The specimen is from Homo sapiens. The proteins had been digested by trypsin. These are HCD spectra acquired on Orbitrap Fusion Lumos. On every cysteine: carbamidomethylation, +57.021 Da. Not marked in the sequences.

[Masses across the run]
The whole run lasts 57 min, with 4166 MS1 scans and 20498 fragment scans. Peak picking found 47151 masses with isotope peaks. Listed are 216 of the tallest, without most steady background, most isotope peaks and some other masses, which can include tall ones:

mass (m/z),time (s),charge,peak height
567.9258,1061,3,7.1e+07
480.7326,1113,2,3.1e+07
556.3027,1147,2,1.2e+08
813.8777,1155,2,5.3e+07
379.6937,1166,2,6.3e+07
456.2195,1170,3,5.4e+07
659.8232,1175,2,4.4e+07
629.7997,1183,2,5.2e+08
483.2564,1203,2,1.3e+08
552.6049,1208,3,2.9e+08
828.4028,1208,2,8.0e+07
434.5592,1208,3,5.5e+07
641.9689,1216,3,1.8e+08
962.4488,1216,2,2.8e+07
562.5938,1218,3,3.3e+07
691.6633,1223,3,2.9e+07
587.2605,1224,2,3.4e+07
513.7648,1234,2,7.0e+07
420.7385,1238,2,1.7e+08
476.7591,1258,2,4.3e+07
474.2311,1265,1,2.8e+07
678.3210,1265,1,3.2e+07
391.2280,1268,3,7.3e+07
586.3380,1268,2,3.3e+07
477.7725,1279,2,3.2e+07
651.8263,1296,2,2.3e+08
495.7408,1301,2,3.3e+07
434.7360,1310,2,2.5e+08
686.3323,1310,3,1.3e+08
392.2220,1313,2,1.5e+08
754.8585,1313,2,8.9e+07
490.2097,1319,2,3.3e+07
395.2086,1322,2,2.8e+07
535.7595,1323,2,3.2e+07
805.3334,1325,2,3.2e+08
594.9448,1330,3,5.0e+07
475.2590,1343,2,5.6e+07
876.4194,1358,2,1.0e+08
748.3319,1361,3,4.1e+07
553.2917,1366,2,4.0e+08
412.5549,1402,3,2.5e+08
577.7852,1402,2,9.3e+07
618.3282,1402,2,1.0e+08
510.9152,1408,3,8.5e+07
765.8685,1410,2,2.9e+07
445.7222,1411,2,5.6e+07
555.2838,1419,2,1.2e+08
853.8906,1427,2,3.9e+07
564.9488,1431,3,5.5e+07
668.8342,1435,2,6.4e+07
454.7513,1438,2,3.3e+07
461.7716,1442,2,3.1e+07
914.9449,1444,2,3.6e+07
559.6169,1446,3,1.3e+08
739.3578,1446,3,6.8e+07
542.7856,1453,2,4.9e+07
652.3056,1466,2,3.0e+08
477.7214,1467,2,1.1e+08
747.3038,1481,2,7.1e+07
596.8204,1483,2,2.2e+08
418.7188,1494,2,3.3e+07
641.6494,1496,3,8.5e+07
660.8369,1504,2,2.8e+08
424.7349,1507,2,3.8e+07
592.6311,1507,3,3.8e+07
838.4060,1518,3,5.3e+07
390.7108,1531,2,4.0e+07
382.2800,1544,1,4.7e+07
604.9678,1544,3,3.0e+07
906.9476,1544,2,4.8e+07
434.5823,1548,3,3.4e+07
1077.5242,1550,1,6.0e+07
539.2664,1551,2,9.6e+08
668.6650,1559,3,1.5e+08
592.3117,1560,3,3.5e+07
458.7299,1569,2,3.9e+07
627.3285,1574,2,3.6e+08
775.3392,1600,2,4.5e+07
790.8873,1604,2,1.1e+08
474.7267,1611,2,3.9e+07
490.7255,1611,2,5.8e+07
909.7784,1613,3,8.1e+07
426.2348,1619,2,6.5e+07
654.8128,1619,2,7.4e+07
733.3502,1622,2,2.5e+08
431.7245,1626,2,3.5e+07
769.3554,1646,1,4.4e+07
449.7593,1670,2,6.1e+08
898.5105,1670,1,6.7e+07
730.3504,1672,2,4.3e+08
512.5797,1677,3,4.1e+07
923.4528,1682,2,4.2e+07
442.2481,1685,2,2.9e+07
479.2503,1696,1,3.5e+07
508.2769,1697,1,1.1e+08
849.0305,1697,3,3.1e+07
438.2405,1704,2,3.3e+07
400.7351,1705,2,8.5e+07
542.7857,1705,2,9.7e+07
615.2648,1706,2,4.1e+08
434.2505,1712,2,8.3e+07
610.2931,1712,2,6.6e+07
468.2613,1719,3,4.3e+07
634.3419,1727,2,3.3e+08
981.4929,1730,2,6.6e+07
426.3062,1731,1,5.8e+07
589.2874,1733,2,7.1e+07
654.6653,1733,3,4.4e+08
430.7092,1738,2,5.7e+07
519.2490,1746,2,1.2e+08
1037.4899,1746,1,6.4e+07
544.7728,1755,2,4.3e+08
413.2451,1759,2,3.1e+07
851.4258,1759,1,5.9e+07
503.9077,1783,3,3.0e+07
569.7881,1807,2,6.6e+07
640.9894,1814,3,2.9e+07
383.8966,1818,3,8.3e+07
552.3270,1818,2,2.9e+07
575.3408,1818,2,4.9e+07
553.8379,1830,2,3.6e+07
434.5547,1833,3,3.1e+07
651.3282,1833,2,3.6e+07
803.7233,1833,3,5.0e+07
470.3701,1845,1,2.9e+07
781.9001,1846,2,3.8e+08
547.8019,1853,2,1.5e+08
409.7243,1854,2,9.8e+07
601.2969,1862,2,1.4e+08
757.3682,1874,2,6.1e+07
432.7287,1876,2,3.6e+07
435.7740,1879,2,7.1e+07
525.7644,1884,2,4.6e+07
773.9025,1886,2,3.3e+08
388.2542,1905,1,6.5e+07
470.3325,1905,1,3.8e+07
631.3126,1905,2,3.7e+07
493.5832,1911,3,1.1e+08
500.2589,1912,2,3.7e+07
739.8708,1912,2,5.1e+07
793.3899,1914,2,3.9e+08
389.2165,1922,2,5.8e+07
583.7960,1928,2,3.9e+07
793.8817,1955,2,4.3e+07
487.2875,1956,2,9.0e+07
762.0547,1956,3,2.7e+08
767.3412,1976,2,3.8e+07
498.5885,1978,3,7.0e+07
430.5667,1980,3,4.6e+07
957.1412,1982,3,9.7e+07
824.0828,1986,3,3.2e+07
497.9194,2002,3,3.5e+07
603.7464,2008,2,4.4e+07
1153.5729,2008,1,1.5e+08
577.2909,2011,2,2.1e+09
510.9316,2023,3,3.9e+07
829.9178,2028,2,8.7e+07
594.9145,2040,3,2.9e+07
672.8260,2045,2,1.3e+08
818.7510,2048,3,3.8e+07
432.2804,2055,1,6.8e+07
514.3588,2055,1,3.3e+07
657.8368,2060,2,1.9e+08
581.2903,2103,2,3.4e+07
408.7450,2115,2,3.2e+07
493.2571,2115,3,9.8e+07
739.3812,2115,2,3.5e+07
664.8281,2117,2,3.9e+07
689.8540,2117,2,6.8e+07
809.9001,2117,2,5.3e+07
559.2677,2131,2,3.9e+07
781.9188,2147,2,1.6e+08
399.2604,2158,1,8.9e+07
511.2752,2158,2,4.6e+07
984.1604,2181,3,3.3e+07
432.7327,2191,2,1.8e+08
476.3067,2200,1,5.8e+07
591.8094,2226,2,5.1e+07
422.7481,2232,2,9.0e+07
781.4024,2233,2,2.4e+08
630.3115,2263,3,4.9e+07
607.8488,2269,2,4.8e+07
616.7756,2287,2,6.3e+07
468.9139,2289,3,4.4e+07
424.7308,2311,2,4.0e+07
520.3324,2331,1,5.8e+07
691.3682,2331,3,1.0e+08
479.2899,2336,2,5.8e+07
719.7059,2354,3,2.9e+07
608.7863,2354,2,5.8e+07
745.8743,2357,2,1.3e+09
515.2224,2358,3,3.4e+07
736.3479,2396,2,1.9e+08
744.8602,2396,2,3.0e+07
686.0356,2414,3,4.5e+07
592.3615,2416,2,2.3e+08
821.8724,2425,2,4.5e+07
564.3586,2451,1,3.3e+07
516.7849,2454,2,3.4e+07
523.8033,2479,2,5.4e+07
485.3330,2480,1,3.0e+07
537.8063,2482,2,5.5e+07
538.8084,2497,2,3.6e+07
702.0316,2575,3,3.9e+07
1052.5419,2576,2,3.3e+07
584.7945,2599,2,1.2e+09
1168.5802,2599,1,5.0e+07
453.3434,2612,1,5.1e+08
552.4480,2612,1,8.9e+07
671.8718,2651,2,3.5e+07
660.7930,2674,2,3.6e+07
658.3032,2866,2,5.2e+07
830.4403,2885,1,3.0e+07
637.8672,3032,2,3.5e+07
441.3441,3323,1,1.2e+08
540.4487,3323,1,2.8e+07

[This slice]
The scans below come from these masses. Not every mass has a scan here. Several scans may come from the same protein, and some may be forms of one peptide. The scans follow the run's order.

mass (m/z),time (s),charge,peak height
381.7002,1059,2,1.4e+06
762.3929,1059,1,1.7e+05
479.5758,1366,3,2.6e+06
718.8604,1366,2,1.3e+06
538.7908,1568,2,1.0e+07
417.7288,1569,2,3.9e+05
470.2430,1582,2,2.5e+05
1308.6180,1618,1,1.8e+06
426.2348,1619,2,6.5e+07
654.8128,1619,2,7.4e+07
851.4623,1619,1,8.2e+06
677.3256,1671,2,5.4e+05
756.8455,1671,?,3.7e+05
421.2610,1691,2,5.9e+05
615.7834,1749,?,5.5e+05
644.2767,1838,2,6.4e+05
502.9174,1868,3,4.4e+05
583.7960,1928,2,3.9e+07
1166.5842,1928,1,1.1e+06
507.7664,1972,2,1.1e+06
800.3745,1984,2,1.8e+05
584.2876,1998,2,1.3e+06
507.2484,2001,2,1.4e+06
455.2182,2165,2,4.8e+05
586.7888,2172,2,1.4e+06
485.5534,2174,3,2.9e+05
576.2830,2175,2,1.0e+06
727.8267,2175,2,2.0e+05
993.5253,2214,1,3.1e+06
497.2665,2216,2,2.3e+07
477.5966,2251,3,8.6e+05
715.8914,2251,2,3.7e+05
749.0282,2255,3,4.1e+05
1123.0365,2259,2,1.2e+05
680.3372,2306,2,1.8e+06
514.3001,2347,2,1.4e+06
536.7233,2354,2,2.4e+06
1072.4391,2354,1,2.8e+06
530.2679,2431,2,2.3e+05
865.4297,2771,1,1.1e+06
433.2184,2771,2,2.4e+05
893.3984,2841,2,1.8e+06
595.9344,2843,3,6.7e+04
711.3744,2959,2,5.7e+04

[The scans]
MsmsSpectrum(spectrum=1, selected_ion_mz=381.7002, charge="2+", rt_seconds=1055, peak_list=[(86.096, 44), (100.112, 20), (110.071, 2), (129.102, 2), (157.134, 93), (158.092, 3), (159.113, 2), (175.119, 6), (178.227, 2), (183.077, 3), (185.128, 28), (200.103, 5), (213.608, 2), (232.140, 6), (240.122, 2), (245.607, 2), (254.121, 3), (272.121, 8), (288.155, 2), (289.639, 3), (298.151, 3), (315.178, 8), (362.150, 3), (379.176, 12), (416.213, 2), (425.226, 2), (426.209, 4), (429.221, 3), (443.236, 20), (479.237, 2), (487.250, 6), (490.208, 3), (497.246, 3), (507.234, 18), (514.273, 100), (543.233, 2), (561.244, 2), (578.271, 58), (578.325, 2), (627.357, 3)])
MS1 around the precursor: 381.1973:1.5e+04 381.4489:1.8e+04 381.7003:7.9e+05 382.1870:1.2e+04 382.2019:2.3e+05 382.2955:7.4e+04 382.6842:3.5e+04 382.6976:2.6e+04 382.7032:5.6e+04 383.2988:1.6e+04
Explained peaks:
  175.119 y1 +R
  232.140 y2 +G
  379.176 y3 +M(ox)
  507.234 y4 +Q
  254.121 y4^2
  578.271 y5 +A
  289.639 y5^2
  185.128 b2 +AL
  158.092 y1-NH3
  315.178 y3-CH4SO
  362.150 y3-NH3
  443.236 y4-CH4SO
  490.208 y4-NH3
  245.607 y4-NH3^2
  514.273 y5-CH4SO
  561.244 y5-NH3
  627.357 y6-CH4SO
  157.134 a2
  200.103 int AQ
  86.096 imm(L/I)
Top hit: ALAQM(ox)GR, 99%
Protein: Complement C3 (C3, P01024)

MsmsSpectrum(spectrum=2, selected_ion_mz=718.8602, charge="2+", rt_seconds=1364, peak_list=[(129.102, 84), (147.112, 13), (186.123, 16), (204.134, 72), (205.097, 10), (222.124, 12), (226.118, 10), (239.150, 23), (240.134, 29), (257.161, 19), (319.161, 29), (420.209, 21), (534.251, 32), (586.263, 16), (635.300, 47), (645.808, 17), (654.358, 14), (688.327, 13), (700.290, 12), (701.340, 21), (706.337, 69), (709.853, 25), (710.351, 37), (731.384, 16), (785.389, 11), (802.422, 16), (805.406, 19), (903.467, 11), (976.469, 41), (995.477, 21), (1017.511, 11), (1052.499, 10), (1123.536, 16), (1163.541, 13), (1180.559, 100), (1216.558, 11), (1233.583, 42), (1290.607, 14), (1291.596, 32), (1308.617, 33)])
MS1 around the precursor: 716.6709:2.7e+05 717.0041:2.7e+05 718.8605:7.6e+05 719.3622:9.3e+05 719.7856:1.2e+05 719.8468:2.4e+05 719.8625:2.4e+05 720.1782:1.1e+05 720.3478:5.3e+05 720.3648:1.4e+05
Explained peaks:
  147.112 y1 +K
  204.134 y2 +G
  319.161 y3 +D
  420.209 y4 +T
  534.251 y5 +N
  635.300 y6 +T
  706.337 y7 +A
  805.406 y8 +V
  976.469 y10 +GN
  1123.536 y11 +F
  1180.559 y12 +G
  1308.617 y13 +Q
  257.161 b2 +KQ
  731.384 b7
  802.422 b8 +A
  903.467 b9 +T
  1017.511 b10 +N
  1233.583 b12 +TD
  1290.607 b13 +G
  645.808 b13^2
  129.102 y1-H2O
  186.123 y2-H2O
  688.327 y7-H2O
  1163.541 y12-NH3
  1291.596 y13-NH3
  239.150 b2-H2O
  240.134 b2-NH3
  785.389 b8-NH3
  1216.558 b12-NH3
  709.853 precursor-H2O^2
  710.351 precursor-NH3^2
  205.097 int GF
Top hit: KQGFGNVATNTDGK, 99%
Protein: Fibrinogen beta chain (FGB, P02675)

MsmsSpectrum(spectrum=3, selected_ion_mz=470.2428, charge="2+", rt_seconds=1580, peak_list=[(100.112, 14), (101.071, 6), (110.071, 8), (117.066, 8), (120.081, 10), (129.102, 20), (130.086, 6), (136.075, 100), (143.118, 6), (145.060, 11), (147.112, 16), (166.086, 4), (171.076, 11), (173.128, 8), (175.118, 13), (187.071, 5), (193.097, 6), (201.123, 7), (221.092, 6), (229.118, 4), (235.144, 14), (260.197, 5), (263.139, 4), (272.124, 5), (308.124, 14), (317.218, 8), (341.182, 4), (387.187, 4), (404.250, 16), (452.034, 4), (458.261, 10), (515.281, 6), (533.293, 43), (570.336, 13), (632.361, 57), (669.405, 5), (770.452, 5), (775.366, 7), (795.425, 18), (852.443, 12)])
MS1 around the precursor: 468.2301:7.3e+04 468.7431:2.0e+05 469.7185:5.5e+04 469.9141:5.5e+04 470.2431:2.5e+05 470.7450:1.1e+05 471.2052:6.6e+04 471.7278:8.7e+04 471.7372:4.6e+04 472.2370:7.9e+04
Explained peaks:
  147.112 y1 +K
  260.197 y2 +L
  317.218 y3 +G
  404.250 y4 +S
  533.293 y5 +E
  632.361 y6 +V
  795.425 y7 +Y
  852.443 y8 +G
  145.060 b2 +SG
  308.124 b3 +Y
  129.102 y1-H2O
  130.086 y1-NH3
  515.281 y5-H2O
  775.366 b8-H2O
  117.066 a2
  193.097 int GY-CO
  201.123 int VE-CO
  221.092 int GY
  229.118 int VE
  235.144 int YV-CO
  263.139 int YV
  387.187 int ESGL
  136.075 imm(Y)
Top hit: SGYVESGLK, 99%
Protein: Annexin A7 (ANXA7, P20073)

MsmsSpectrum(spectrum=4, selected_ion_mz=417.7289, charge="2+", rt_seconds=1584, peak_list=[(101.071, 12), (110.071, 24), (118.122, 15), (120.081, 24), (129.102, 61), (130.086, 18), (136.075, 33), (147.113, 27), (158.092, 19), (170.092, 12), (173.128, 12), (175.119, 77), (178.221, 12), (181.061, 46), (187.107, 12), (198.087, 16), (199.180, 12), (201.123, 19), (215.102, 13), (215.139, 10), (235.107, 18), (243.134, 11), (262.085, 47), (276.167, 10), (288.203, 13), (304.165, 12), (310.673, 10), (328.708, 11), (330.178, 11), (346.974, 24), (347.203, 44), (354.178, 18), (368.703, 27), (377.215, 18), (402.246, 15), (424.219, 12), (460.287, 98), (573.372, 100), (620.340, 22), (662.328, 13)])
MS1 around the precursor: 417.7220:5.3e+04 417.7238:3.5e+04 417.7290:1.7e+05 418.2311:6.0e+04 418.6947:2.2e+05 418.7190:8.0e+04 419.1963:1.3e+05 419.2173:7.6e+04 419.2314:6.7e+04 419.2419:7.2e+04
Explained peaks:
  175.119 y1 +R
  276.167 y2 +T
  347.203 y3 +A
  460.287 y4 +L
  573.372 y5 +I
  262.085 b2 +NM(ox)
  158.092 y1-NH3
  330.178 y3-NH3
  198.087 b2-CH4SO
Top hit: NM(ox)ILATR, 99%
Protein: Annexin A7 (ANXA7, P20073)

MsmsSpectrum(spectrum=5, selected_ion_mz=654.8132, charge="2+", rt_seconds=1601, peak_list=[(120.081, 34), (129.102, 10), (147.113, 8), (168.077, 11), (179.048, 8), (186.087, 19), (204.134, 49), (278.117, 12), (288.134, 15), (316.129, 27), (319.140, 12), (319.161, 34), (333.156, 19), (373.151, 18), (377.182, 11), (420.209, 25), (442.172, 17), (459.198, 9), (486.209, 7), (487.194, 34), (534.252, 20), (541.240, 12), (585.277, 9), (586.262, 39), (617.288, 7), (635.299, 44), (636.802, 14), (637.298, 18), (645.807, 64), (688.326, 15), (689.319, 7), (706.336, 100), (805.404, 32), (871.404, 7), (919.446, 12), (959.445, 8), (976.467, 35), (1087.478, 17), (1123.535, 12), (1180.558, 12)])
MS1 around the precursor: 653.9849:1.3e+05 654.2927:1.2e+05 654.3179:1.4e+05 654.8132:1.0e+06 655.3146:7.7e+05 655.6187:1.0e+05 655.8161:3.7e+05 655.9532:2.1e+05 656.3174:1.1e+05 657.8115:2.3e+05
Against scan 2, the neutral mass is about 128.09 Da lighter. Shared peaks include that scan's y4, y5, y6, y7, y8, y10, y11 and y12.
Explained peaks:
  147.113 y1 +K
  204.134 y2 +G
  319.161 y3 +D
  420.209 y4 +T
  534.252 y5 +N
  635.299 y6 +T
  706.336 y7 +A
  805.404 y8 +V
  919.446 y9 +N
  976.467 y10 +G
  1123.535 y11 +F
  1180.558 y12 +G
  186.087 b2 +QG
  333.156 b3 +F
  129.102 y1-H2O
  617.288 y6-H2O
  688.326 y7-H2O
  959.445 y10-NH3
  168.077 b2-H2O
  316.129 b3-NH3
  373.151 b4-NH3
  486.209 b5-H2O
  487.194 b5-NH3
  585.277 b6-H2O
  586.262 b6-NH3
  871.404 b9-H2O
  1087.478 b11-H2O
  645.807 precursor-H2O^2
  319.140 int FGN
  120.081 imm(F)
Top hit: QGFGNVATNTDGK, 99%
Protein: Fibrinogen beta chain (FGB, P02675)

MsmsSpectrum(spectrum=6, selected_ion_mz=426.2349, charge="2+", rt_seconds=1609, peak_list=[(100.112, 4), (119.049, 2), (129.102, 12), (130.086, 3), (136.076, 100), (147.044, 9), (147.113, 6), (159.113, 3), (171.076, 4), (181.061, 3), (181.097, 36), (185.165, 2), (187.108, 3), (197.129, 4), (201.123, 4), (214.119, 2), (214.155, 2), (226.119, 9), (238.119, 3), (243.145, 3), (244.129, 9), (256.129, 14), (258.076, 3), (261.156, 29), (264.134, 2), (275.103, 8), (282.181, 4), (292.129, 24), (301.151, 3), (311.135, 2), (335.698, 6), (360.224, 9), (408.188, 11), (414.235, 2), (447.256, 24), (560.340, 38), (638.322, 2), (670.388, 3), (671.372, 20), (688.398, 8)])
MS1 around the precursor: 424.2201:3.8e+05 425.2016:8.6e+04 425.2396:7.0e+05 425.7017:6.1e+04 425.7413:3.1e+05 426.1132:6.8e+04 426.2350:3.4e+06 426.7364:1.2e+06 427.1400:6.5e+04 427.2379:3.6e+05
Explained peaks:
  147.113 y1 +K
  261.156 y2 +N
  360.224 y3 +V
  447.256 y4 +S
  560.340 y5 +I
  688.398 y6 +Q
  292.129 b2 +YQ
  129.102 y1-H2O
  130.086 y1-NH3
  243.145 y2-H2O
  244.129 y2-NH3
  670.388 y6-H2O
  671.372 y6-NH3
  335.698 y6-H2O^2
  275.103 b2-NH3
  264.134 a2
  159.113 int SV-CO
  187.108 int SV
  201.123 int IS
  214.119 int VN
  301.151 int SVN
  414.235 int ISVN
  136.076 imm(Y)
Top hit: YQISVNK, 99%
Protein: Fibrinogen beta chain (FGB, P02675)

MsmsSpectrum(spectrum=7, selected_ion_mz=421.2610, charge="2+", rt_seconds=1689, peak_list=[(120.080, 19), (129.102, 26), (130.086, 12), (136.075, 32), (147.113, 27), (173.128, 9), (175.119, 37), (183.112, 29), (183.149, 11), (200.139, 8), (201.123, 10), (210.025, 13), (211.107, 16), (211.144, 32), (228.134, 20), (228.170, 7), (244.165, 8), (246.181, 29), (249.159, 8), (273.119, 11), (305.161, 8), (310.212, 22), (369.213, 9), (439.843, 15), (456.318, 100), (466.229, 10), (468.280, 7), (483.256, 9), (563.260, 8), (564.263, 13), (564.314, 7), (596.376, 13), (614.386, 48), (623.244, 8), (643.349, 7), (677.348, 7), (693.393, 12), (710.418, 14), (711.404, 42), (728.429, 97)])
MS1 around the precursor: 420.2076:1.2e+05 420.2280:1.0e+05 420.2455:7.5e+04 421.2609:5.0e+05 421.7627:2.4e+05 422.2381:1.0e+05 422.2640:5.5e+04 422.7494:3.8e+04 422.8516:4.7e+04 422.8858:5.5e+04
Explained peaks:
  147.113 y1 +K
  246.181 y2 +V
  456.318 y4 +PL
  614.386 y6 +GT
  728.429 y7 +N
  228.134 b2 +IN
  483.256 b5 +GTP
  129.102 y1-H2O
  130.086 y1-NH3
  228.170 y2-H2O
  596.376 y6-H2O
  710.418 y7-H2O
  711.404 y7-NH3
  211.107 b2-NH3
  466.229 b5-NH3
  200.139 a2
  183.149 int PL-CO
  211.144 int PL
  273.119 int NGT
  310.212 int PLV
  369.213 int GTPL
Top hit: INGTPLVK, 99%
Protein: Serum amyloid P-component (APCS, P02743)

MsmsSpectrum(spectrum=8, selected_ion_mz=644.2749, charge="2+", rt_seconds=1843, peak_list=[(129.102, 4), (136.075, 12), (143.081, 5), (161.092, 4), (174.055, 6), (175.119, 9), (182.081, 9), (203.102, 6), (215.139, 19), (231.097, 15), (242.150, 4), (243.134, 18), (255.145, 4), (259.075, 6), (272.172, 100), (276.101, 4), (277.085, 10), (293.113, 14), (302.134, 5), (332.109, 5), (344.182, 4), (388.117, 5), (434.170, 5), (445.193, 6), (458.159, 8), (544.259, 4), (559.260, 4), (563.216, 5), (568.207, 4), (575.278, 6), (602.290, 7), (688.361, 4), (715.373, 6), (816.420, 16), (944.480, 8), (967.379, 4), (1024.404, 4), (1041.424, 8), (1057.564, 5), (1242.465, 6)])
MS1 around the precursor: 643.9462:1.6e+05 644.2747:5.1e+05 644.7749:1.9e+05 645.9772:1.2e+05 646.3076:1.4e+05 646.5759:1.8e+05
Explained peaks:
  182.081 y1 +Y
  458.159 y3 +M(ox)E
  243.134 b2 +LE
  445.193 b4 +SD
  544.259 b5 +V
  293.113 y2-H2O
  568.207 y4-H2O
  215.139 a2
  302.134 int SDV
  332.109 int ESD
  434.170 int SAQM(ox)
  136.075 imm(Y)
Top hit: LESDVSAQM(ox)EY, 99%
Protein: Fibrinogen beta chain (FGB, P02675)

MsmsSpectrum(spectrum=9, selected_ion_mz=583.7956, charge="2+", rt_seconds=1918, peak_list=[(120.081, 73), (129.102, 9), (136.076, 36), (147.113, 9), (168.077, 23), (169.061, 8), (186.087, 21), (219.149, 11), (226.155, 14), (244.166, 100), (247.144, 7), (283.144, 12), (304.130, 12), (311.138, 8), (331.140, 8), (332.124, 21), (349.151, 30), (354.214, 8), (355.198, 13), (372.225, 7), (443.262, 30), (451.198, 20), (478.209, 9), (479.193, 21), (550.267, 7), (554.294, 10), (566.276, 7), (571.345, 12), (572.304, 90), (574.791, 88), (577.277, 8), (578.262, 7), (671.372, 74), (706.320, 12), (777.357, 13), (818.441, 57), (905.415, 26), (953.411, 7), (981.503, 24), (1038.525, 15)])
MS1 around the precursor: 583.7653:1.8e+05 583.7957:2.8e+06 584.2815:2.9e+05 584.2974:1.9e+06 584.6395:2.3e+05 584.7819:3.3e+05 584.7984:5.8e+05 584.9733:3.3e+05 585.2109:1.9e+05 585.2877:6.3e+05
Explained peaks:
  147.113 y1 +K
  244.166 y2 +P
  372.225 y3 +Q
  443.262 y4 +A
  572.304 y5 +E
  671.372 y6 +V
  818.441 y7 +F
  981.503 y8 +Y
  1038.525 y9 +G
  186.087 b2 +QG
  349.151 b3 +Y
  129.102 y1-H2O
  226.155 y2-H2O
  354.214 y3-H2O
  355.198 y3-NH3
  554.294 y5-H2O
  168.077 b2-H2O
  169.061 b2-NH3
  331.140 b3-H2O
  332.124 b3-NH3
  478.209 b4-H2O
  479.193 b4-NH3
  577.277 b5-H2O
  578.262 b5-NH3
  706.320 b6-H2O
  777.357 b7-H2O
  905.415 b8-H2O
  574.791 precursor-H2O^2
  219.149 int FV-CO
  247.144 int FV
  283.144 int YF-CO
  311.138 int YF
  120.081 imm(F)
  136.076 imm(Y)
Top hit: QGYFVEAQPK, 99%
Protein: Serum amyloid P-component (APCS, P02743)

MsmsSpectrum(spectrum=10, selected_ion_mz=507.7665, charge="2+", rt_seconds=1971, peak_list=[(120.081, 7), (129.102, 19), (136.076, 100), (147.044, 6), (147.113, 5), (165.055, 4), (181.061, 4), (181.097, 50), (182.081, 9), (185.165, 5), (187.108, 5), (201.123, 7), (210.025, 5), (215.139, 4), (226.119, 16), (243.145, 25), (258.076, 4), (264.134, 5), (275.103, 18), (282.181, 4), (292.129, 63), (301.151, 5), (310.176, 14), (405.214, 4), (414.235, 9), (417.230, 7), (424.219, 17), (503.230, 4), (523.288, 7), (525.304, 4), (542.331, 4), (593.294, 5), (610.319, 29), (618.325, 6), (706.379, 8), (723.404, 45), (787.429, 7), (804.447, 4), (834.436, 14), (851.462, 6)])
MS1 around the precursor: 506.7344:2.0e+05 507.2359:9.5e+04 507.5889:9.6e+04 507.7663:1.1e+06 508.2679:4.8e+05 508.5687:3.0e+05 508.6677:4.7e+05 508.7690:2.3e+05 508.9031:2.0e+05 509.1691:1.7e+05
Compared with scan 6, this peptide measures about 163.06 Da heavier. Shared peaks include scan 6's b2. Shifted by that mass: scan 6's y1 to 310.176 (y2 here), y2 to 424.219 (y3 here), y3 to 523.288 (y4 here), y4 to 610.319 (y5 here), y5 to 723.404 (y6 here).
Explained peaks:
  182.081 y1 +Y
  310.176 y2 +K
  424.219 y3 +N
  523.288 y4 +V
  610.319 y5 +S
  723.404 y6 +I
  851.462 y7 +Q
  292.129 b2 +YQ
  405.214 b3 +I
  417.230 b7^2
  593.294 y5-NH3
  706.379 y6-NH3
  834.436 y7-NH3
  275.103 b2-NH3
  264.134 a2
  187.108 int SV
  201.123 int IS
  243.145 int NK
  301.151 int SVN
  414.235 int ISVN
  136.076 imm(Y)
Top hit: YQISVNKY, 99%
Protein: Fibrinogen beta chain (FGB, P02675)

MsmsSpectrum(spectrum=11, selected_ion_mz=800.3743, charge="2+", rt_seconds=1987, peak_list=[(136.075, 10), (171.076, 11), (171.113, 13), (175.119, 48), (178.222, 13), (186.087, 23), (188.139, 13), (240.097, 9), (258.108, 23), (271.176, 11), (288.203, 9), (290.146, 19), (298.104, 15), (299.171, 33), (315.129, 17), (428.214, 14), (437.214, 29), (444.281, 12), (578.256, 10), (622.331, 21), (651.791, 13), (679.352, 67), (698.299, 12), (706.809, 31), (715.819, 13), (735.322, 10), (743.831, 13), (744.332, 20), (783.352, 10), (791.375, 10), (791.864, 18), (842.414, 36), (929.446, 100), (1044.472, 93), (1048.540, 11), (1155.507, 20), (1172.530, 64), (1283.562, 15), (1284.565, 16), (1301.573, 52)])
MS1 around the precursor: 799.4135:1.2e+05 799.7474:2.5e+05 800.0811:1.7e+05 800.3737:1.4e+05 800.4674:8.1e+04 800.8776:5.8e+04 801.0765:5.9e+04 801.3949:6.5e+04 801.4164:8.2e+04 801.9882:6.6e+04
Explained peaks:
  175.119 y1 +R
  290.146 y2 +D
  437.214 y3 +F
  622.331 y5 +GK
  679.352 y6 +G
  842.414 y7 +Y
  929.446 y8 +S
  1044.472 y9 +D
  1172.530 y10 +Q
  1301.573 y11 +E
  743.831 y13^2 +GQ
  171.113 b2 +LG
  299.171 b3 +Q
  428.214 b4 +E
  1155.507 y10-NH3
  578.256 y10-NH3^2
  1283.562 y11-H2O
  706.809 y12-NH3^2
  735.322 y13-NH3^2
  271.176 a3
  791.375 precursor-H2O^2
  791.864 precursor-NH3^2
  186.087 int GQ
  240.097 int QE-H2O
  258.108 int QE
  315.129 int GQE
  136.075 imm(Y)
  744.332 y13^2 iso1
  1284.565 y11-H2O iso1
Top hit: LGQEQDSYGGKFDR, 99%
Protein: Serum amyloid P-component (APCS, P02743)

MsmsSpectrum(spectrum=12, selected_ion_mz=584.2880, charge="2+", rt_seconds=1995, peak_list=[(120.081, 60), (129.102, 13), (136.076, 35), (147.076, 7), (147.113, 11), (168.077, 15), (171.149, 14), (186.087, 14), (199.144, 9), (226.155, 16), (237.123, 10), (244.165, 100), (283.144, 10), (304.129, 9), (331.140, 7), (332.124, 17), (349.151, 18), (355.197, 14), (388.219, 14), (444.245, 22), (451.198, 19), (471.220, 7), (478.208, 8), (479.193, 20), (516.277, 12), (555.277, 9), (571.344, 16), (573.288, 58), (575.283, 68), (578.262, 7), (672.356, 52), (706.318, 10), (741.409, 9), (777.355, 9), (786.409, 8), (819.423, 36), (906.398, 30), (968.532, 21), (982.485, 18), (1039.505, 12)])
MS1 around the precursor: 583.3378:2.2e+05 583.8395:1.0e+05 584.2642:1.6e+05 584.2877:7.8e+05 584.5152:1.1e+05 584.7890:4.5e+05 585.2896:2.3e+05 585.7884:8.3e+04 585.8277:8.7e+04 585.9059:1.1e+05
Compared with scan 9, the neutral mass is about 0.98 Da heavier. Recurring here: that scan's b2, b3, y1 and y2. Shifted by that mass: that scan's y4 to 444.245, y5 to 573.288, y6 to 672.356, y7 to 819.423, y8 to 982.485.
Explained peaks:
  147.113 y1 +K
  244.165 y2 +P
  444.245 y4 +AQ(deam)
  573.288 y5 +E
  672.356 y6 +V
  819.423 y7 +F
  982.485 y8 +Y
  1039.505 y9 +G
  186.087 b2 +QG
  349.151 b3 +Y
  129.102 y1-H2O
  226.155 y2-H2O
  355.197 y3-H2O
  555.277 y5-H2O
  168.077 b2-H2O
  331.140 b3-H2O
  332.124 b3-NH3
  478.208 b4-H2O
  479.193 b4-NH3
  578.262 b5-NH3
  706.318 b6-H2O
  777.355 b7-H2O
  906.398 b8-H2O
  575.283 precursor-H2O^2
  120.081 imm(F)
  136.076 imm(Y)
Top hit: QGYFVEAQ(deam)PK, 99%
Protein: Serum amyloid P-component (APCS, P02743)

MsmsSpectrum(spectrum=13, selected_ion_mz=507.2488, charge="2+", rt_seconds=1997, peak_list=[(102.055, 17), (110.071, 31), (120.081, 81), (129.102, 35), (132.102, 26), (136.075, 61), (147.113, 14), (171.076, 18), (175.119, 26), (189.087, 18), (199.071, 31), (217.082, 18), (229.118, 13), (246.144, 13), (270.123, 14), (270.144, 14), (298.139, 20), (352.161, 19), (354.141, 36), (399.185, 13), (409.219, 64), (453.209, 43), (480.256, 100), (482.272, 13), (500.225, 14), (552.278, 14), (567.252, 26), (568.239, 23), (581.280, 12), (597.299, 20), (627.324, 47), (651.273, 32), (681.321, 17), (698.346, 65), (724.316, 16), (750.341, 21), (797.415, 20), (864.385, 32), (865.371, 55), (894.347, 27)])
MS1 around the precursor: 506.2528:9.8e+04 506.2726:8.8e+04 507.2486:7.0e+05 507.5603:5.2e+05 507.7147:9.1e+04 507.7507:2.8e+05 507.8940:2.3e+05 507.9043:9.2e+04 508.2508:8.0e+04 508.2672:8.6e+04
Explained peaks:
  132.102 y1 +L
  246.144 y2 +N
  482.272 y4 +HV
  597.299 y5 +D
  698.346 y6 +T
  797.415 y7 +V
  217.082 b2 +ES
  229.118 y2-NH3
  681.321 y6-NH3
  199.071 b2-H2O
  298.139 b3-H2O
  399.185 b4-H2O
  651.273 b6-H2O
  750.341 b7-H2O
  864.385 b8-H2O
  865.371 b8-NH3
  102.055 a1
  189.087 a2
  352.161 int DHV
  354.141 int TDH
  453.209 int VTDH
  110.071 imm(H)
Top hit: ESVTDHVNL, 99%
Protein: Serum amyloid P-component (APCS, P02743)

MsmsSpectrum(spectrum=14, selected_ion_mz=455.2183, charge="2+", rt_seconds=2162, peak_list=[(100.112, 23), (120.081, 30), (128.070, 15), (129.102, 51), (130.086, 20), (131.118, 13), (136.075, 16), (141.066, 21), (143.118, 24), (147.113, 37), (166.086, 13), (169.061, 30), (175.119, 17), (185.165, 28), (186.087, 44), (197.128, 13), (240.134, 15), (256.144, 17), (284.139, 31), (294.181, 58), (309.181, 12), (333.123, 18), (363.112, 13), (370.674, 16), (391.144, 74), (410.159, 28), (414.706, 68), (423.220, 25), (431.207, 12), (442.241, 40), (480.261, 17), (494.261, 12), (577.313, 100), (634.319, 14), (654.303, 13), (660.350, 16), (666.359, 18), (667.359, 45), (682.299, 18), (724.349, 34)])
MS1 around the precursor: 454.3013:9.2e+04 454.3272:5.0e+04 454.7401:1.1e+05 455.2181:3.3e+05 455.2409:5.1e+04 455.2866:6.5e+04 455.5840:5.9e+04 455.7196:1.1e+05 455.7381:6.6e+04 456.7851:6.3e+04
Explained peaks:
  147.113 y1 +K
  294.181 y2 +F
  480.261 y3 +W
  577.313 y4 +P
  724.349 y5 +M(ox)
  186.087 b2 +AN
  333.123 b3 +M(ox)
  129.102 y1-H2O
  130.086 y1-NH3
  660.350 y5-CH4SO
  169.061 b2-NH3
  423.220 precursor-CH4SO^2
  431.207 int PWF
  120.081 imm(F)
Top hit: ANM(ox)PWFK, 99%
Protein: Elongation factor 1-alpha 1 (EEF1A1, P68104) (or a close relative)

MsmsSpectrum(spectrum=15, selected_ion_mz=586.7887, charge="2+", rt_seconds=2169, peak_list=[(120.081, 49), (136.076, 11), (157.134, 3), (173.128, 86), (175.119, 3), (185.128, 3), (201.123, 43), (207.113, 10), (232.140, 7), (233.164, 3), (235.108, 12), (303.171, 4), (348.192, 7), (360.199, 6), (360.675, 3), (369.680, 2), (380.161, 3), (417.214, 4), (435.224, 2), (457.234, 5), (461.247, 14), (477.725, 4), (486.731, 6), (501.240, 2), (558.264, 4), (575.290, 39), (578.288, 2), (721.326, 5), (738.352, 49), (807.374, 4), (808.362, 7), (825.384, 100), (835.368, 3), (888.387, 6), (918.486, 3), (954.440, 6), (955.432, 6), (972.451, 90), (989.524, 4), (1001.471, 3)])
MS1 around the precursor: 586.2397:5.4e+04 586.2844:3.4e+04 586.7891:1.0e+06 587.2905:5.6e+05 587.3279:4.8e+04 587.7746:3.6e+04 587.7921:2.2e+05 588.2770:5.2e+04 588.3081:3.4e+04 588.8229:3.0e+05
Explained peaks:
  175.119 y1 +R
  232.140 y2 +G
  360.199 y3 +Q
  461.247 y4 +T
  575.290 y5 +N
  738.352 y6 +Y
  369.680 y6^2
  825.384 y7 +S
  972.451 y8 +F
  486.731 y8^2
  201.123 b2 +SL
  348.192 b3 +F
  435.224 b4 +S
  558.264 y5-NH3
  721.326 y6-NH3
  360.675 y6-H2O^2
  807.374 y7-H2O
  808.362 y7-NH3
  954.440 y8-H2O
  955.432 y8-NH3
  477.725 y8-H2O^2
  417.214 b4-H2O
  173.128 a2
  207.113 int FS-CO
  235.108 int FS
  120.081 imm(F)
  136.076 imm(Y)
Top hit: SLFSYNTQGR, 99%
Protein: Serum amyloid P-component (APCS, P02743)

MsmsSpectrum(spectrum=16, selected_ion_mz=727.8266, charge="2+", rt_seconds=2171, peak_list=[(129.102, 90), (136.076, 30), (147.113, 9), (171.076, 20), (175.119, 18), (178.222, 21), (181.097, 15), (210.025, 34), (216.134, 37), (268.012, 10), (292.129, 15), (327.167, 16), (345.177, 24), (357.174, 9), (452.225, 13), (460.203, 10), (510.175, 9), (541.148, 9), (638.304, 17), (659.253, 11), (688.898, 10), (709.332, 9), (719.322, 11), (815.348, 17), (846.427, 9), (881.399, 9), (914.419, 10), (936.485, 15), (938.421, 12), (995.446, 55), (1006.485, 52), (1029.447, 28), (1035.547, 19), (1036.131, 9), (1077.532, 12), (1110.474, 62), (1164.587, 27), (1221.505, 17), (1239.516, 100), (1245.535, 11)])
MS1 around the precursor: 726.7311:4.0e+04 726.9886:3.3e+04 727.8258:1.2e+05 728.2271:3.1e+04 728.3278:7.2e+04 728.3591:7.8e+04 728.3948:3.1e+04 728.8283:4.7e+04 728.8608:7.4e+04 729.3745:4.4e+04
Explained peaks:
  175.119 y1 +R
  452.225 y3 +YN
  638.304 y4 +W
  881.399 y6 +GW
  938.421 y7 +G
  995.446 y8 +G
  1110.474 y9 +D
  1239.516 y10 +E
  216.134 b2 +SK
  345.177 b3 +E
  460.203 b4 +D
  1221.505 y10-H2O
  327.167 b3-H2O
  136.076 imm(Y)
Top hit: SKEDGGGWWYNR, 99%
Protein: Fibrinogen beta chain (FGB, P02675)

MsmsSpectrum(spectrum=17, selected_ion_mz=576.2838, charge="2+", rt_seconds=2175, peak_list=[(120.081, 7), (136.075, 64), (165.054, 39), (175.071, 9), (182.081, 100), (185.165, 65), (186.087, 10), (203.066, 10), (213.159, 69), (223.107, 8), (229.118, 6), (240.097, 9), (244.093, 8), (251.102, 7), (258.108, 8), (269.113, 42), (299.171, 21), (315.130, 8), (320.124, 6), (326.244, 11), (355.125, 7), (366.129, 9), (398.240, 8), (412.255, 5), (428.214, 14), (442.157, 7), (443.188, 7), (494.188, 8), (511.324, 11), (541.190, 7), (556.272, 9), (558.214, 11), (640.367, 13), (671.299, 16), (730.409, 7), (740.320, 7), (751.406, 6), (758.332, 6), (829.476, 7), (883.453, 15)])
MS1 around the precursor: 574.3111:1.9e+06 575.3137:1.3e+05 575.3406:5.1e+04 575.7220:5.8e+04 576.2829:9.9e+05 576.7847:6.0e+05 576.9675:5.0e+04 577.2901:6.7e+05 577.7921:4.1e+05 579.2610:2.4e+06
Explained peaks:
  182.081 y1 +Y
  269.113 y2 +S
  213.159 b2 +IV
  326.244 b3 +L
  511.324 b5 +GQ
  640.367 b6 +E
  883.453 b8 +QD
  251.102 y2-H2O
  366.129 y3-H2O
  494.188 y4-H2O
  185.165 a2
  175.071 int DS-CO
  186.087 int GQ
  203.066 int DS
  240.097 int QE-H2O
  244.093 int QD
  258.108 int QE
  299.171 int LGQ
  315.130 int GQE
  398.240 int VLGQ
  428.214 int LGQE
  443.188 int GQEQ
  136.075 imm(Y)
Top hit: IVLGQEQDSY, 99%
Protein: Serum amyloid P-component (APCS, P02743)

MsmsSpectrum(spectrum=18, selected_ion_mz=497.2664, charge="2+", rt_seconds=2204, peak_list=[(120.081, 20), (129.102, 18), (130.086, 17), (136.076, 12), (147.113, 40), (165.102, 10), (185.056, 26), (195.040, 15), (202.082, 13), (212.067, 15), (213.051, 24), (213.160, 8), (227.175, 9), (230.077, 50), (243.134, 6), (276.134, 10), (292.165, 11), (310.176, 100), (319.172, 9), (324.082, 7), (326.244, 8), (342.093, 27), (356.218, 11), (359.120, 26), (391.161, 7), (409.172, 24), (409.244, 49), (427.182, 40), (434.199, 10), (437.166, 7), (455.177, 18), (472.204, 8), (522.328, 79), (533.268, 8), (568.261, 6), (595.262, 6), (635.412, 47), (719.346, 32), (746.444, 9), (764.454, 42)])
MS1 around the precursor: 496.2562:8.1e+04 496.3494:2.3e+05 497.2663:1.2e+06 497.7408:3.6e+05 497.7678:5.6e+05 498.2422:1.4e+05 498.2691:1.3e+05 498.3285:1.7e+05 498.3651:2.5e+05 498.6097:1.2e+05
Explained peaks:
  147.113 y1 +K
  310.176 y2 +Y
  409.244 y3 +V
  522.328 y4 +L
  635.412 y5 +L
  764.454 y6 +E
  230.077 b2 +DN
  359.120 b3 +E
  472.204 b4 +L
  129.102 y1-H2O
  130.086 y1-NH3
  292.165 y2-H2O
  746.444 y6-H2O
  212.067 b2-H2O
  213.051 b2-NH3
  342.093 b3-NH3
  455.177 b4-NH3
  568.261 b5-NH3
  202.082 a2
  213.160 int LV
  227.175 int LL
  243.134 int EL
  326.244 int LLV
  356.218 int ELL
  136.076 imm(Y)
Top hit: DNELLVYK, 99%
Protein: Serum amyloid P-component (APCS, P02743)

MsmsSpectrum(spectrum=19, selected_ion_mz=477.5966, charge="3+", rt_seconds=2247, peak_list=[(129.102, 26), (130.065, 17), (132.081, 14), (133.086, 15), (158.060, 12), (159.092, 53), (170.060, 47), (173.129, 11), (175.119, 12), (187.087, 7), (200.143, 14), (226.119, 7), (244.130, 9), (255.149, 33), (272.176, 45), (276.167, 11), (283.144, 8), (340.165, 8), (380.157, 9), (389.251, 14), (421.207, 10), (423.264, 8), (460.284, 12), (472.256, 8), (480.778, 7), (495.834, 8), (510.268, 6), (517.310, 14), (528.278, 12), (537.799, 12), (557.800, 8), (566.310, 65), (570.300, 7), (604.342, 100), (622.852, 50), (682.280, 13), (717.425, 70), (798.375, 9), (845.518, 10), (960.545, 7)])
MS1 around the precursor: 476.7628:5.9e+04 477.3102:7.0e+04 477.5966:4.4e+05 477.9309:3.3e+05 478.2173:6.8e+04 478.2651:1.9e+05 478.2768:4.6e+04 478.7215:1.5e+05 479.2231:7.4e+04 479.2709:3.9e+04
Explained peaks:
  175.119 y1 +R
  276.167 y2 +T
  389.251 y3 +L
  517.310 y4 +Q
  604.342 y5 +S
  717.425 y6 +I
  845.518 y7 +K
  423.264 y7^2
  960.545 y8 +D
  480.778 y8^2
  537.799 y9^2 +N
  566.310 y10^2 +G
  622.852 y11^2 +L
  557.800 y10-NH3^2
  272.176 a2
  244.130 int DK
  159.092 imm(W)
Top hit: WLGNDKISQLTR, 99%
Protein: Fibrinogen beta chain (FGB, P02675)

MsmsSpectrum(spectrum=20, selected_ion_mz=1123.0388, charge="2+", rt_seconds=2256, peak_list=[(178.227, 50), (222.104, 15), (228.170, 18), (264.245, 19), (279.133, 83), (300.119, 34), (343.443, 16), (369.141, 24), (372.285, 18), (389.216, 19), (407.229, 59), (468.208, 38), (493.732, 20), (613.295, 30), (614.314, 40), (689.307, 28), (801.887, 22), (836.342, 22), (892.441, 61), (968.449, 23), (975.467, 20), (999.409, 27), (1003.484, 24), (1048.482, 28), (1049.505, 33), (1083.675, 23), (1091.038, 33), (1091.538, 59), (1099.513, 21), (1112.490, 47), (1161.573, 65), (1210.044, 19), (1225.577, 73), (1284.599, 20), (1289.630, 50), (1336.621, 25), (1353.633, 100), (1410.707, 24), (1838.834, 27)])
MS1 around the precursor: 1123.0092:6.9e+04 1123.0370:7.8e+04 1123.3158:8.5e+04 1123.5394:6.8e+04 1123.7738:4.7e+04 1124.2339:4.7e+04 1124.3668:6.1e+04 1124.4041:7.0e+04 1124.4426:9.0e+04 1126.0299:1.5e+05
Explained peaks:
  279.133 y2 +PY
  407.229 y3 +K
  892.441 y8
  689.307 b7
  836.342 b8 +M(ox)
  999.409 b9 +Y
  1112.490 b10 +L
  1225.577 b11 +I
  613.295 b11^2
  1353.633 b12 +Q
  1838.834 b17
  389.216 y3-H2O
  1161.573 b11-CH4SO
  1289.630 b12-CH4SO
  1336.621 b12-NH3
  975.467 b18-NH3^2
  1091.038 precursor-CH4SO^2
  228.170 int VK
  300.119 int PDS
  614.314 int PDSSVK
  1091.538 precursor-CH4SO^2 iso1
Top hit: KGGETSEM(ox)YLIQPDSSVKPY, 90%
Protein: Fibrinogen beta chain (FGB, P02675)

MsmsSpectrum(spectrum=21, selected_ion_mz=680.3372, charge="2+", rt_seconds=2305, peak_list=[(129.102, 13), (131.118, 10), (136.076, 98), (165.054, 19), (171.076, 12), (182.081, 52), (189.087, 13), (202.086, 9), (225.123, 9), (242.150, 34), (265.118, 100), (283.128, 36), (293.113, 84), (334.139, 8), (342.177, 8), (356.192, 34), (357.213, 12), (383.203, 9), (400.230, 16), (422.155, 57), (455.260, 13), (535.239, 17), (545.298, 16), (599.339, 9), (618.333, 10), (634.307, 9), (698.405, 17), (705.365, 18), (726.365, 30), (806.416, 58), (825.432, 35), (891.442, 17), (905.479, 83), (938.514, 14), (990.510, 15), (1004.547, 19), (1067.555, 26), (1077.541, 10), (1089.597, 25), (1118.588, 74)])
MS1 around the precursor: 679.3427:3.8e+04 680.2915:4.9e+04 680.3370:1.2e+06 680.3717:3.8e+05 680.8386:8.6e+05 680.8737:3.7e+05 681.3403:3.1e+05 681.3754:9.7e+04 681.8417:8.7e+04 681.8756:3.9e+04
Explained peaks:
  182.081 y1 +Y
  283.128 y2 +T
  726.365 y6
  825.432 y7 +V
  938.514 y8 +I
  1067.555 y9 +E
  293.113 b2 +YE
  422.155 b3 +E
  535.239 b4 +I
  634.307 b5 +V
  891.442 b7 +KE
  990.510 b8 +V
  1077.541 b9 +S
  265.118 a2
  171.076 int ST-H2O
  189.087 int ST
  357.213 int VKE
  136.076 imm(Y)
Top hit: YEEIVKEVSTY, 99%
Protein: Elongation factor 1-alpha 1 (EEF1A1, P68104) (or a close relative)

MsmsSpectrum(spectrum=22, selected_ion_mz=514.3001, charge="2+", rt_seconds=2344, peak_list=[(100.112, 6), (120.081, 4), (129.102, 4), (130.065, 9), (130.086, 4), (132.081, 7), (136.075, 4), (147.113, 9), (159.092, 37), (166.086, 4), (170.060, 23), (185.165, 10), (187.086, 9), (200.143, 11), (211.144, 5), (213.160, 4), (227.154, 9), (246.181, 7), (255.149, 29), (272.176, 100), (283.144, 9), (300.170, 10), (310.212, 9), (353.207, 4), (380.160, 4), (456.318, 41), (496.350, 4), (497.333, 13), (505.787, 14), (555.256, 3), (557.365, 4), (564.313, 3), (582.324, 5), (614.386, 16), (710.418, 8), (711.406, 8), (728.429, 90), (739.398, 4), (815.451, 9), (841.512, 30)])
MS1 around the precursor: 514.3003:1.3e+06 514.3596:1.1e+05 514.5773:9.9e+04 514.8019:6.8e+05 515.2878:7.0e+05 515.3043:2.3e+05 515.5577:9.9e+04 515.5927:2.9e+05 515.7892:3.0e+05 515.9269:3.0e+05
Compared with scan 7, this peptide measures about 186.08 Da heavier. Shared peaks include that scan's y1, y2, y4, y6 and y7.
Explained peaks:
  147.113 y1 +K
  246.181 y2 +V
  456.318 y4 +PL
  557.365 y5 +T
  614.386 y6 +G
  728.429 y7 +N
  841.512 y8 +I
  300.170 b2 +WI
  129.102 y1-H2O
  130.086 y1-NH3
  710.418 y7-H2O
  711.406 y7-NH3
  555.256 b5-NH3
  272.176 a2
  505.787 precursor-NH3^2
  185.165 int LV-CO
  211.144 int PL
  213.160 int LV
  310.212 int PLV
  159.092 imm(W)
Top hit: WINGTPLVK, 99%
Protein: Serum amyloid P-component (APCS, P02743)

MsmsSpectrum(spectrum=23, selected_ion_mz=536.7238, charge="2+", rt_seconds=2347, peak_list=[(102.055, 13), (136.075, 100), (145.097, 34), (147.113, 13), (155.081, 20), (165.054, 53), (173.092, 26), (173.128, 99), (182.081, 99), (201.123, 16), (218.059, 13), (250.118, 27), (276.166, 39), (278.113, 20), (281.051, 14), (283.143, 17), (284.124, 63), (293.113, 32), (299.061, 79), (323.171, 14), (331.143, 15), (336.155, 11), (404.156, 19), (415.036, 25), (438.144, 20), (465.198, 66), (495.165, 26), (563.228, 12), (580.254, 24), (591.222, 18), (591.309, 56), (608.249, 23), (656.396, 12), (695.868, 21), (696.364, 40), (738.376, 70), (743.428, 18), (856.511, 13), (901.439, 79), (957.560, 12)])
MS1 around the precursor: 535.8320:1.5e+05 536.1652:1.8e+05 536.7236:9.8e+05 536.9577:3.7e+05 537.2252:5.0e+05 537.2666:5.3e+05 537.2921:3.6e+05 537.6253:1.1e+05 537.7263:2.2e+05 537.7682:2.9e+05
Explained peaks:
  182.081 y1 +Y
  465.198 y4 +PGE
  278.113 b2 +NY
  438.144 b3 +C
  495.165 b4 +G
  608.249 b5 +L
  293.113 y2-H2O
  591.222 b5-NH3
  250.118 a2
  580.254 a5
  284.124 int PGE
  331.143 int CGL
  102.055 imm(E)
  136.075 imm(Y)
Top hit: NYCGLPGEY, 99%
Protein: Fibrinogen beta chain (FGB, P02675)

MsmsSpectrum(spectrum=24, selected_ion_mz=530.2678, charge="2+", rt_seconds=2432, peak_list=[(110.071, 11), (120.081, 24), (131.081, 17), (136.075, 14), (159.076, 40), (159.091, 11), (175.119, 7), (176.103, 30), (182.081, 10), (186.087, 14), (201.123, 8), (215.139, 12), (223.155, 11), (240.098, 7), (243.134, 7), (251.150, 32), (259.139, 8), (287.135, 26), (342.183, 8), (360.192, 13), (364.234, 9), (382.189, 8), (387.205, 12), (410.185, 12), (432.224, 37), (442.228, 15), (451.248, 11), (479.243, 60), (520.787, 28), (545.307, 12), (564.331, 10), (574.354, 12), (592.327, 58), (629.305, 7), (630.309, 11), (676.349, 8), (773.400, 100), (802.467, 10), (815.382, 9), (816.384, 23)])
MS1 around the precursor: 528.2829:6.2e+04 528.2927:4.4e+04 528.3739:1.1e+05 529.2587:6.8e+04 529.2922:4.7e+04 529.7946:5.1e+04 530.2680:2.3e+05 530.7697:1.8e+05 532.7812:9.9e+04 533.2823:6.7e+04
Explained peaks:
  182.081 y1 +Y
  432.224 y3 +HI
  545.307 y4 +I
  676.349 y5 +M
  773.400 y6 +P
  387.205 y6^2
  159.076 b2 +TG
  287.135 b3 +Q
  131.081 a2
  259.139 a3
  342.183 int PMI
  364.234 int IHI
  382.189 int MIH
  479.243 int PMIH
  592.327 int PMIHI
  110.071 imm(H)
  136.075 imm(Y)
Top hit: TGQPMIHIY, 99%
Protein: RNA-binding protein EWS (EWSR1, Q01844)

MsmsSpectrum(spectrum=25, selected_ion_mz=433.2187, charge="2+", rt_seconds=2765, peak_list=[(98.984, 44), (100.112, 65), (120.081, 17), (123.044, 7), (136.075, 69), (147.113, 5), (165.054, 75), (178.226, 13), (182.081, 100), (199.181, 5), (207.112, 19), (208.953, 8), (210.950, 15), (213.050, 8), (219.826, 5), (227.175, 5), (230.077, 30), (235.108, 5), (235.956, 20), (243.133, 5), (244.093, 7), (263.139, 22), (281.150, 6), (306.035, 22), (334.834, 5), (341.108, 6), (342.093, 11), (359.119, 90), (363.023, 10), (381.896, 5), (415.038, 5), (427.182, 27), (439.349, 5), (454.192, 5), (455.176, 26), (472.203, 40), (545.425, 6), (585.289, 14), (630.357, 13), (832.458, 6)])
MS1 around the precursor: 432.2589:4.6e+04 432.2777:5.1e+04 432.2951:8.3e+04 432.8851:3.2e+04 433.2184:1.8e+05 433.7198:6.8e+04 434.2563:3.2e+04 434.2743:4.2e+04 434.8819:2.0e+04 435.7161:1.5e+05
Compared with scan 18, the neutral mass is about 128.10 Da lighter. The peaks in common include that scan's b2, b3 and b4. Shifted by that mass: scan 18's y2 to 182.081 (y1 here), y3 to 281.150 (y2 here).
Explained peaks:
  182.081 y1 +Y
  281.150 y2 +V
  230.077 b2 +DN
  359.119 b3 +E
  472.203 b4 +L
  585.289 b5 +L
  263.139 y2-H2O
  213.050 b2-NH3
  341.108 b3-H2O
  342.093 b3-NH3
  454.192 b4-H2O
  455.176 b4-NH3
  199.181 int LL-CO
  227.175 int LL
  243.133 int EL
  244.093 int NE
  136.075 imm(Y)
Top hit: DNELLVY, 99%
Protein: Serum amyloid P-component (APCS, P02743)

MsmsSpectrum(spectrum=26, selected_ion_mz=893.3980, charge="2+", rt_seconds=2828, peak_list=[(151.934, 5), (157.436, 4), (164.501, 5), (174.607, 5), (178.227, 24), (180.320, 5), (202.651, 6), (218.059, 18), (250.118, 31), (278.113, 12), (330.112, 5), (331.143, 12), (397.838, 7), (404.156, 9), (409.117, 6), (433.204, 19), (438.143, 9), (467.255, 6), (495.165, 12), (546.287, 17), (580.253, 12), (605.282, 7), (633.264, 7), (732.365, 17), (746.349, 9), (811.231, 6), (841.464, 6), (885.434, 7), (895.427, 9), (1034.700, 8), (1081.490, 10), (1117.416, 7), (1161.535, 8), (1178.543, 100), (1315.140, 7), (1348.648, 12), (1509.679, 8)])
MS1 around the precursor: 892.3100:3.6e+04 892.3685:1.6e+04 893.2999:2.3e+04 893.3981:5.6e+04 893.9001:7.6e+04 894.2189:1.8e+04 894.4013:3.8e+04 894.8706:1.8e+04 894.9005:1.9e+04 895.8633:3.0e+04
Relative to scan 23, the neutral mass is about 713.35 Da heavier. The peaks in common include scan 23's b2, b3 and b4. Moved by the same mass: that scan's y1 to 895.427 (y7 here), y4 to 1178.543 (y10 here).
Explained peaks:
  433.204 y4
  546.287 y5 +L
  732.365 y6 +W
  895.427 y7 +Y
  1081.490 y9 +GE
  1178.543 y10 +P
  1348.648 y12 +GL
  278.113 b2 +NY
  438.143 b3 +C
  495.165 b4 +G
  250.118 a2
  218.059 int CG
  331.143 int CGL
  633.264 int PGEYW
  746.349 int PGEYWL
Top hit: NYCGLPGEYWLGNDK, 99%
Protein: Fibrinogen beta chain (FGB, P02675)

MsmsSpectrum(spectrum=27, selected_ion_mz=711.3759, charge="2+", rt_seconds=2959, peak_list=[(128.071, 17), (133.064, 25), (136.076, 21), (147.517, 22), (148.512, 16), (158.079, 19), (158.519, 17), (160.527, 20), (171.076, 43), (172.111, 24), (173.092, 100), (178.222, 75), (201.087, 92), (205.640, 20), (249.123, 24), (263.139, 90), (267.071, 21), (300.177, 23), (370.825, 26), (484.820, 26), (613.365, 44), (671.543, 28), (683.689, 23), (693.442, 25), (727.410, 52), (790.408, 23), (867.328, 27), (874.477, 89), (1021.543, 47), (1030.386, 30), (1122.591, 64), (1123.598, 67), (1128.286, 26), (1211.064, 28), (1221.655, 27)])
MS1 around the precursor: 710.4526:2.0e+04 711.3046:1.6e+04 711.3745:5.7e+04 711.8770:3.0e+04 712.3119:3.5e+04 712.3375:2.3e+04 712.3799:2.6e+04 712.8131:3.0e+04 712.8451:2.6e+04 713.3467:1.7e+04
Explained peaks:
  613.365 y5
  727.410 y6 +N
  874.477 y7 +F
  1021.543 y8 +F
  1122.591 y9 +T
  1221.655 y10 +V
  201.087 b2 +AE
  173.092 a2
  1123.598 y9 iso1
Top hit: AEVTFFNPVIER, 99%
Protein: Serine/threonine-protein kinase N2 (PKN2, Q16513)

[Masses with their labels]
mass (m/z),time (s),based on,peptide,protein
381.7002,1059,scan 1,ALAQM(ox)GR,C3
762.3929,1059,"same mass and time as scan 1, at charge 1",ALAQM(ox)GR,C3
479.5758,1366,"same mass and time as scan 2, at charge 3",KQGFGNVATNTDGK,FGB
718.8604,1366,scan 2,KQGFGNVATNTDGK,FGB
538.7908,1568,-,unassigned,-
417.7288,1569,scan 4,NM(ox)ILATR,ANXA7
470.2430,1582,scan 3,SGYVESGLK,ANXA7
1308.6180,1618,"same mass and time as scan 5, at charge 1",QGFGNVATNTDGK,FGB
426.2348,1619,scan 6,YQISVNK,FGB
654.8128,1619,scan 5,QGFGNVATNTDGK,FGB
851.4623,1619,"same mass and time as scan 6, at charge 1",YQISVNK,FGB
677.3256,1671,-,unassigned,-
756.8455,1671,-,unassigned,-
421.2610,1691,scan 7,INGTPLVK,APCS
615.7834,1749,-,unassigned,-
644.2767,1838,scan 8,LESDVSAQM(ox)EY,FGB
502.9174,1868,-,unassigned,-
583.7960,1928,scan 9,QGYFVEAQPK,APCS
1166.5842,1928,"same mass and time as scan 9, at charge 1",QGYFVEAQPK,APCS
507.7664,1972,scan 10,YQISVNKY,FGB
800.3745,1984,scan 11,LGQEQDSYGGKFDR,APCS
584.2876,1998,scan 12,QGYFVEAQ(deam)PK,APCS
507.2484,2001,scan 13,ESVTDHVNL,APCS
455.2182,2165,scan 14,ANM(ox)PWFK,EEF1A1 (or a close relative)
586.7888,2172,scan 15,SLFSYNTQGR,APCS
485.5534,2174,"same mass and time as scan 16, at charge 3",SKEDGGGWWYNR,FGB
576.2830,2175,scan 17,IVLGQEQDSY,APCS
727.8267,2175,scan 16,SKEDGGGWWYNR,FGB
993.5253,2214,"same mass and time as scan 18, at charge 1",DNELLVYK,APCS
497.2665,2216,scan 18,DNELLVYK,APCS
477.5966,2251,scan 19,WLGNDKISQLTR,FGB
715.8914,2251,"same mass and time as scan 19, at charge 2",WLGNDKISQLTR,FGB
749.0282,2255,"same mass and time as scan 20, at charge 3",KGGETSEM(ox)YLIQPDSSVKPY,FGB
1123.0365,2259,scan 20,KGGETSEM(ox)YLIQPDSSVKPY,FGB
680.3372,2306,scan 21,YEEIVKEVSTY,EEF1A1 (or a close relative)
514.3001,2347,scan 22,WINGTPLVK,APCS
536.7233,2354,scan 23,NYCGLPGEY,FGB
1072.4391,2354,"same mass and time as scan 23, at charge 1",NYCGLPGEY,FGB
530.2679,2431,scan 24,TGQPMIHIY,EWSR1
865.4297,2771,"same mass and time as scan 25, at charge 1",DNELLVY,APCS
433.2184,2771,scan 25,DNELLVY,APCS
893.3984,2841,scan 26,NYCGLPGEYWLGNDK,FGB
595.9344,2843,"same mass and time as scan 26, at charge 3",NYCGLPGEYWLGNDK,FGB
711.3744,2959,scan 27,AEVTFFNPVIER,PKN2

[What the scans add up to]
- Scans 2, 5, 6, 8, 10, 16, 19, 20, 23 and 26: 10 peptides of Fibrinogen beta chain (FGB, P02675). These scans cover residues 212-222, 247-266, 300-334, 368-375 and 425-436 of its 491 residues.
- Scans 3 and 4: 2 peptides of Annexin A7 (ANXA7, P20073). These scans cover residues 365-371 and 400-408 of its 488 residues.
- Scans 7, 9, 11, 12, 13, 15, 17, 18, 22 and 25: 9 peptides of Serum amyloid P-component (APCS, P02743). These scans cover residues 33-41, 67-84, 127-135 and 140-165 of its 223 residues.
- Scans 14 and 21: 2 peptides of Elongation factor 1-alpha 1 (EEF1A1, P68104). These scans cover residues 167-177 and 206-212 of its 462 residues. Each could also come from a close relative.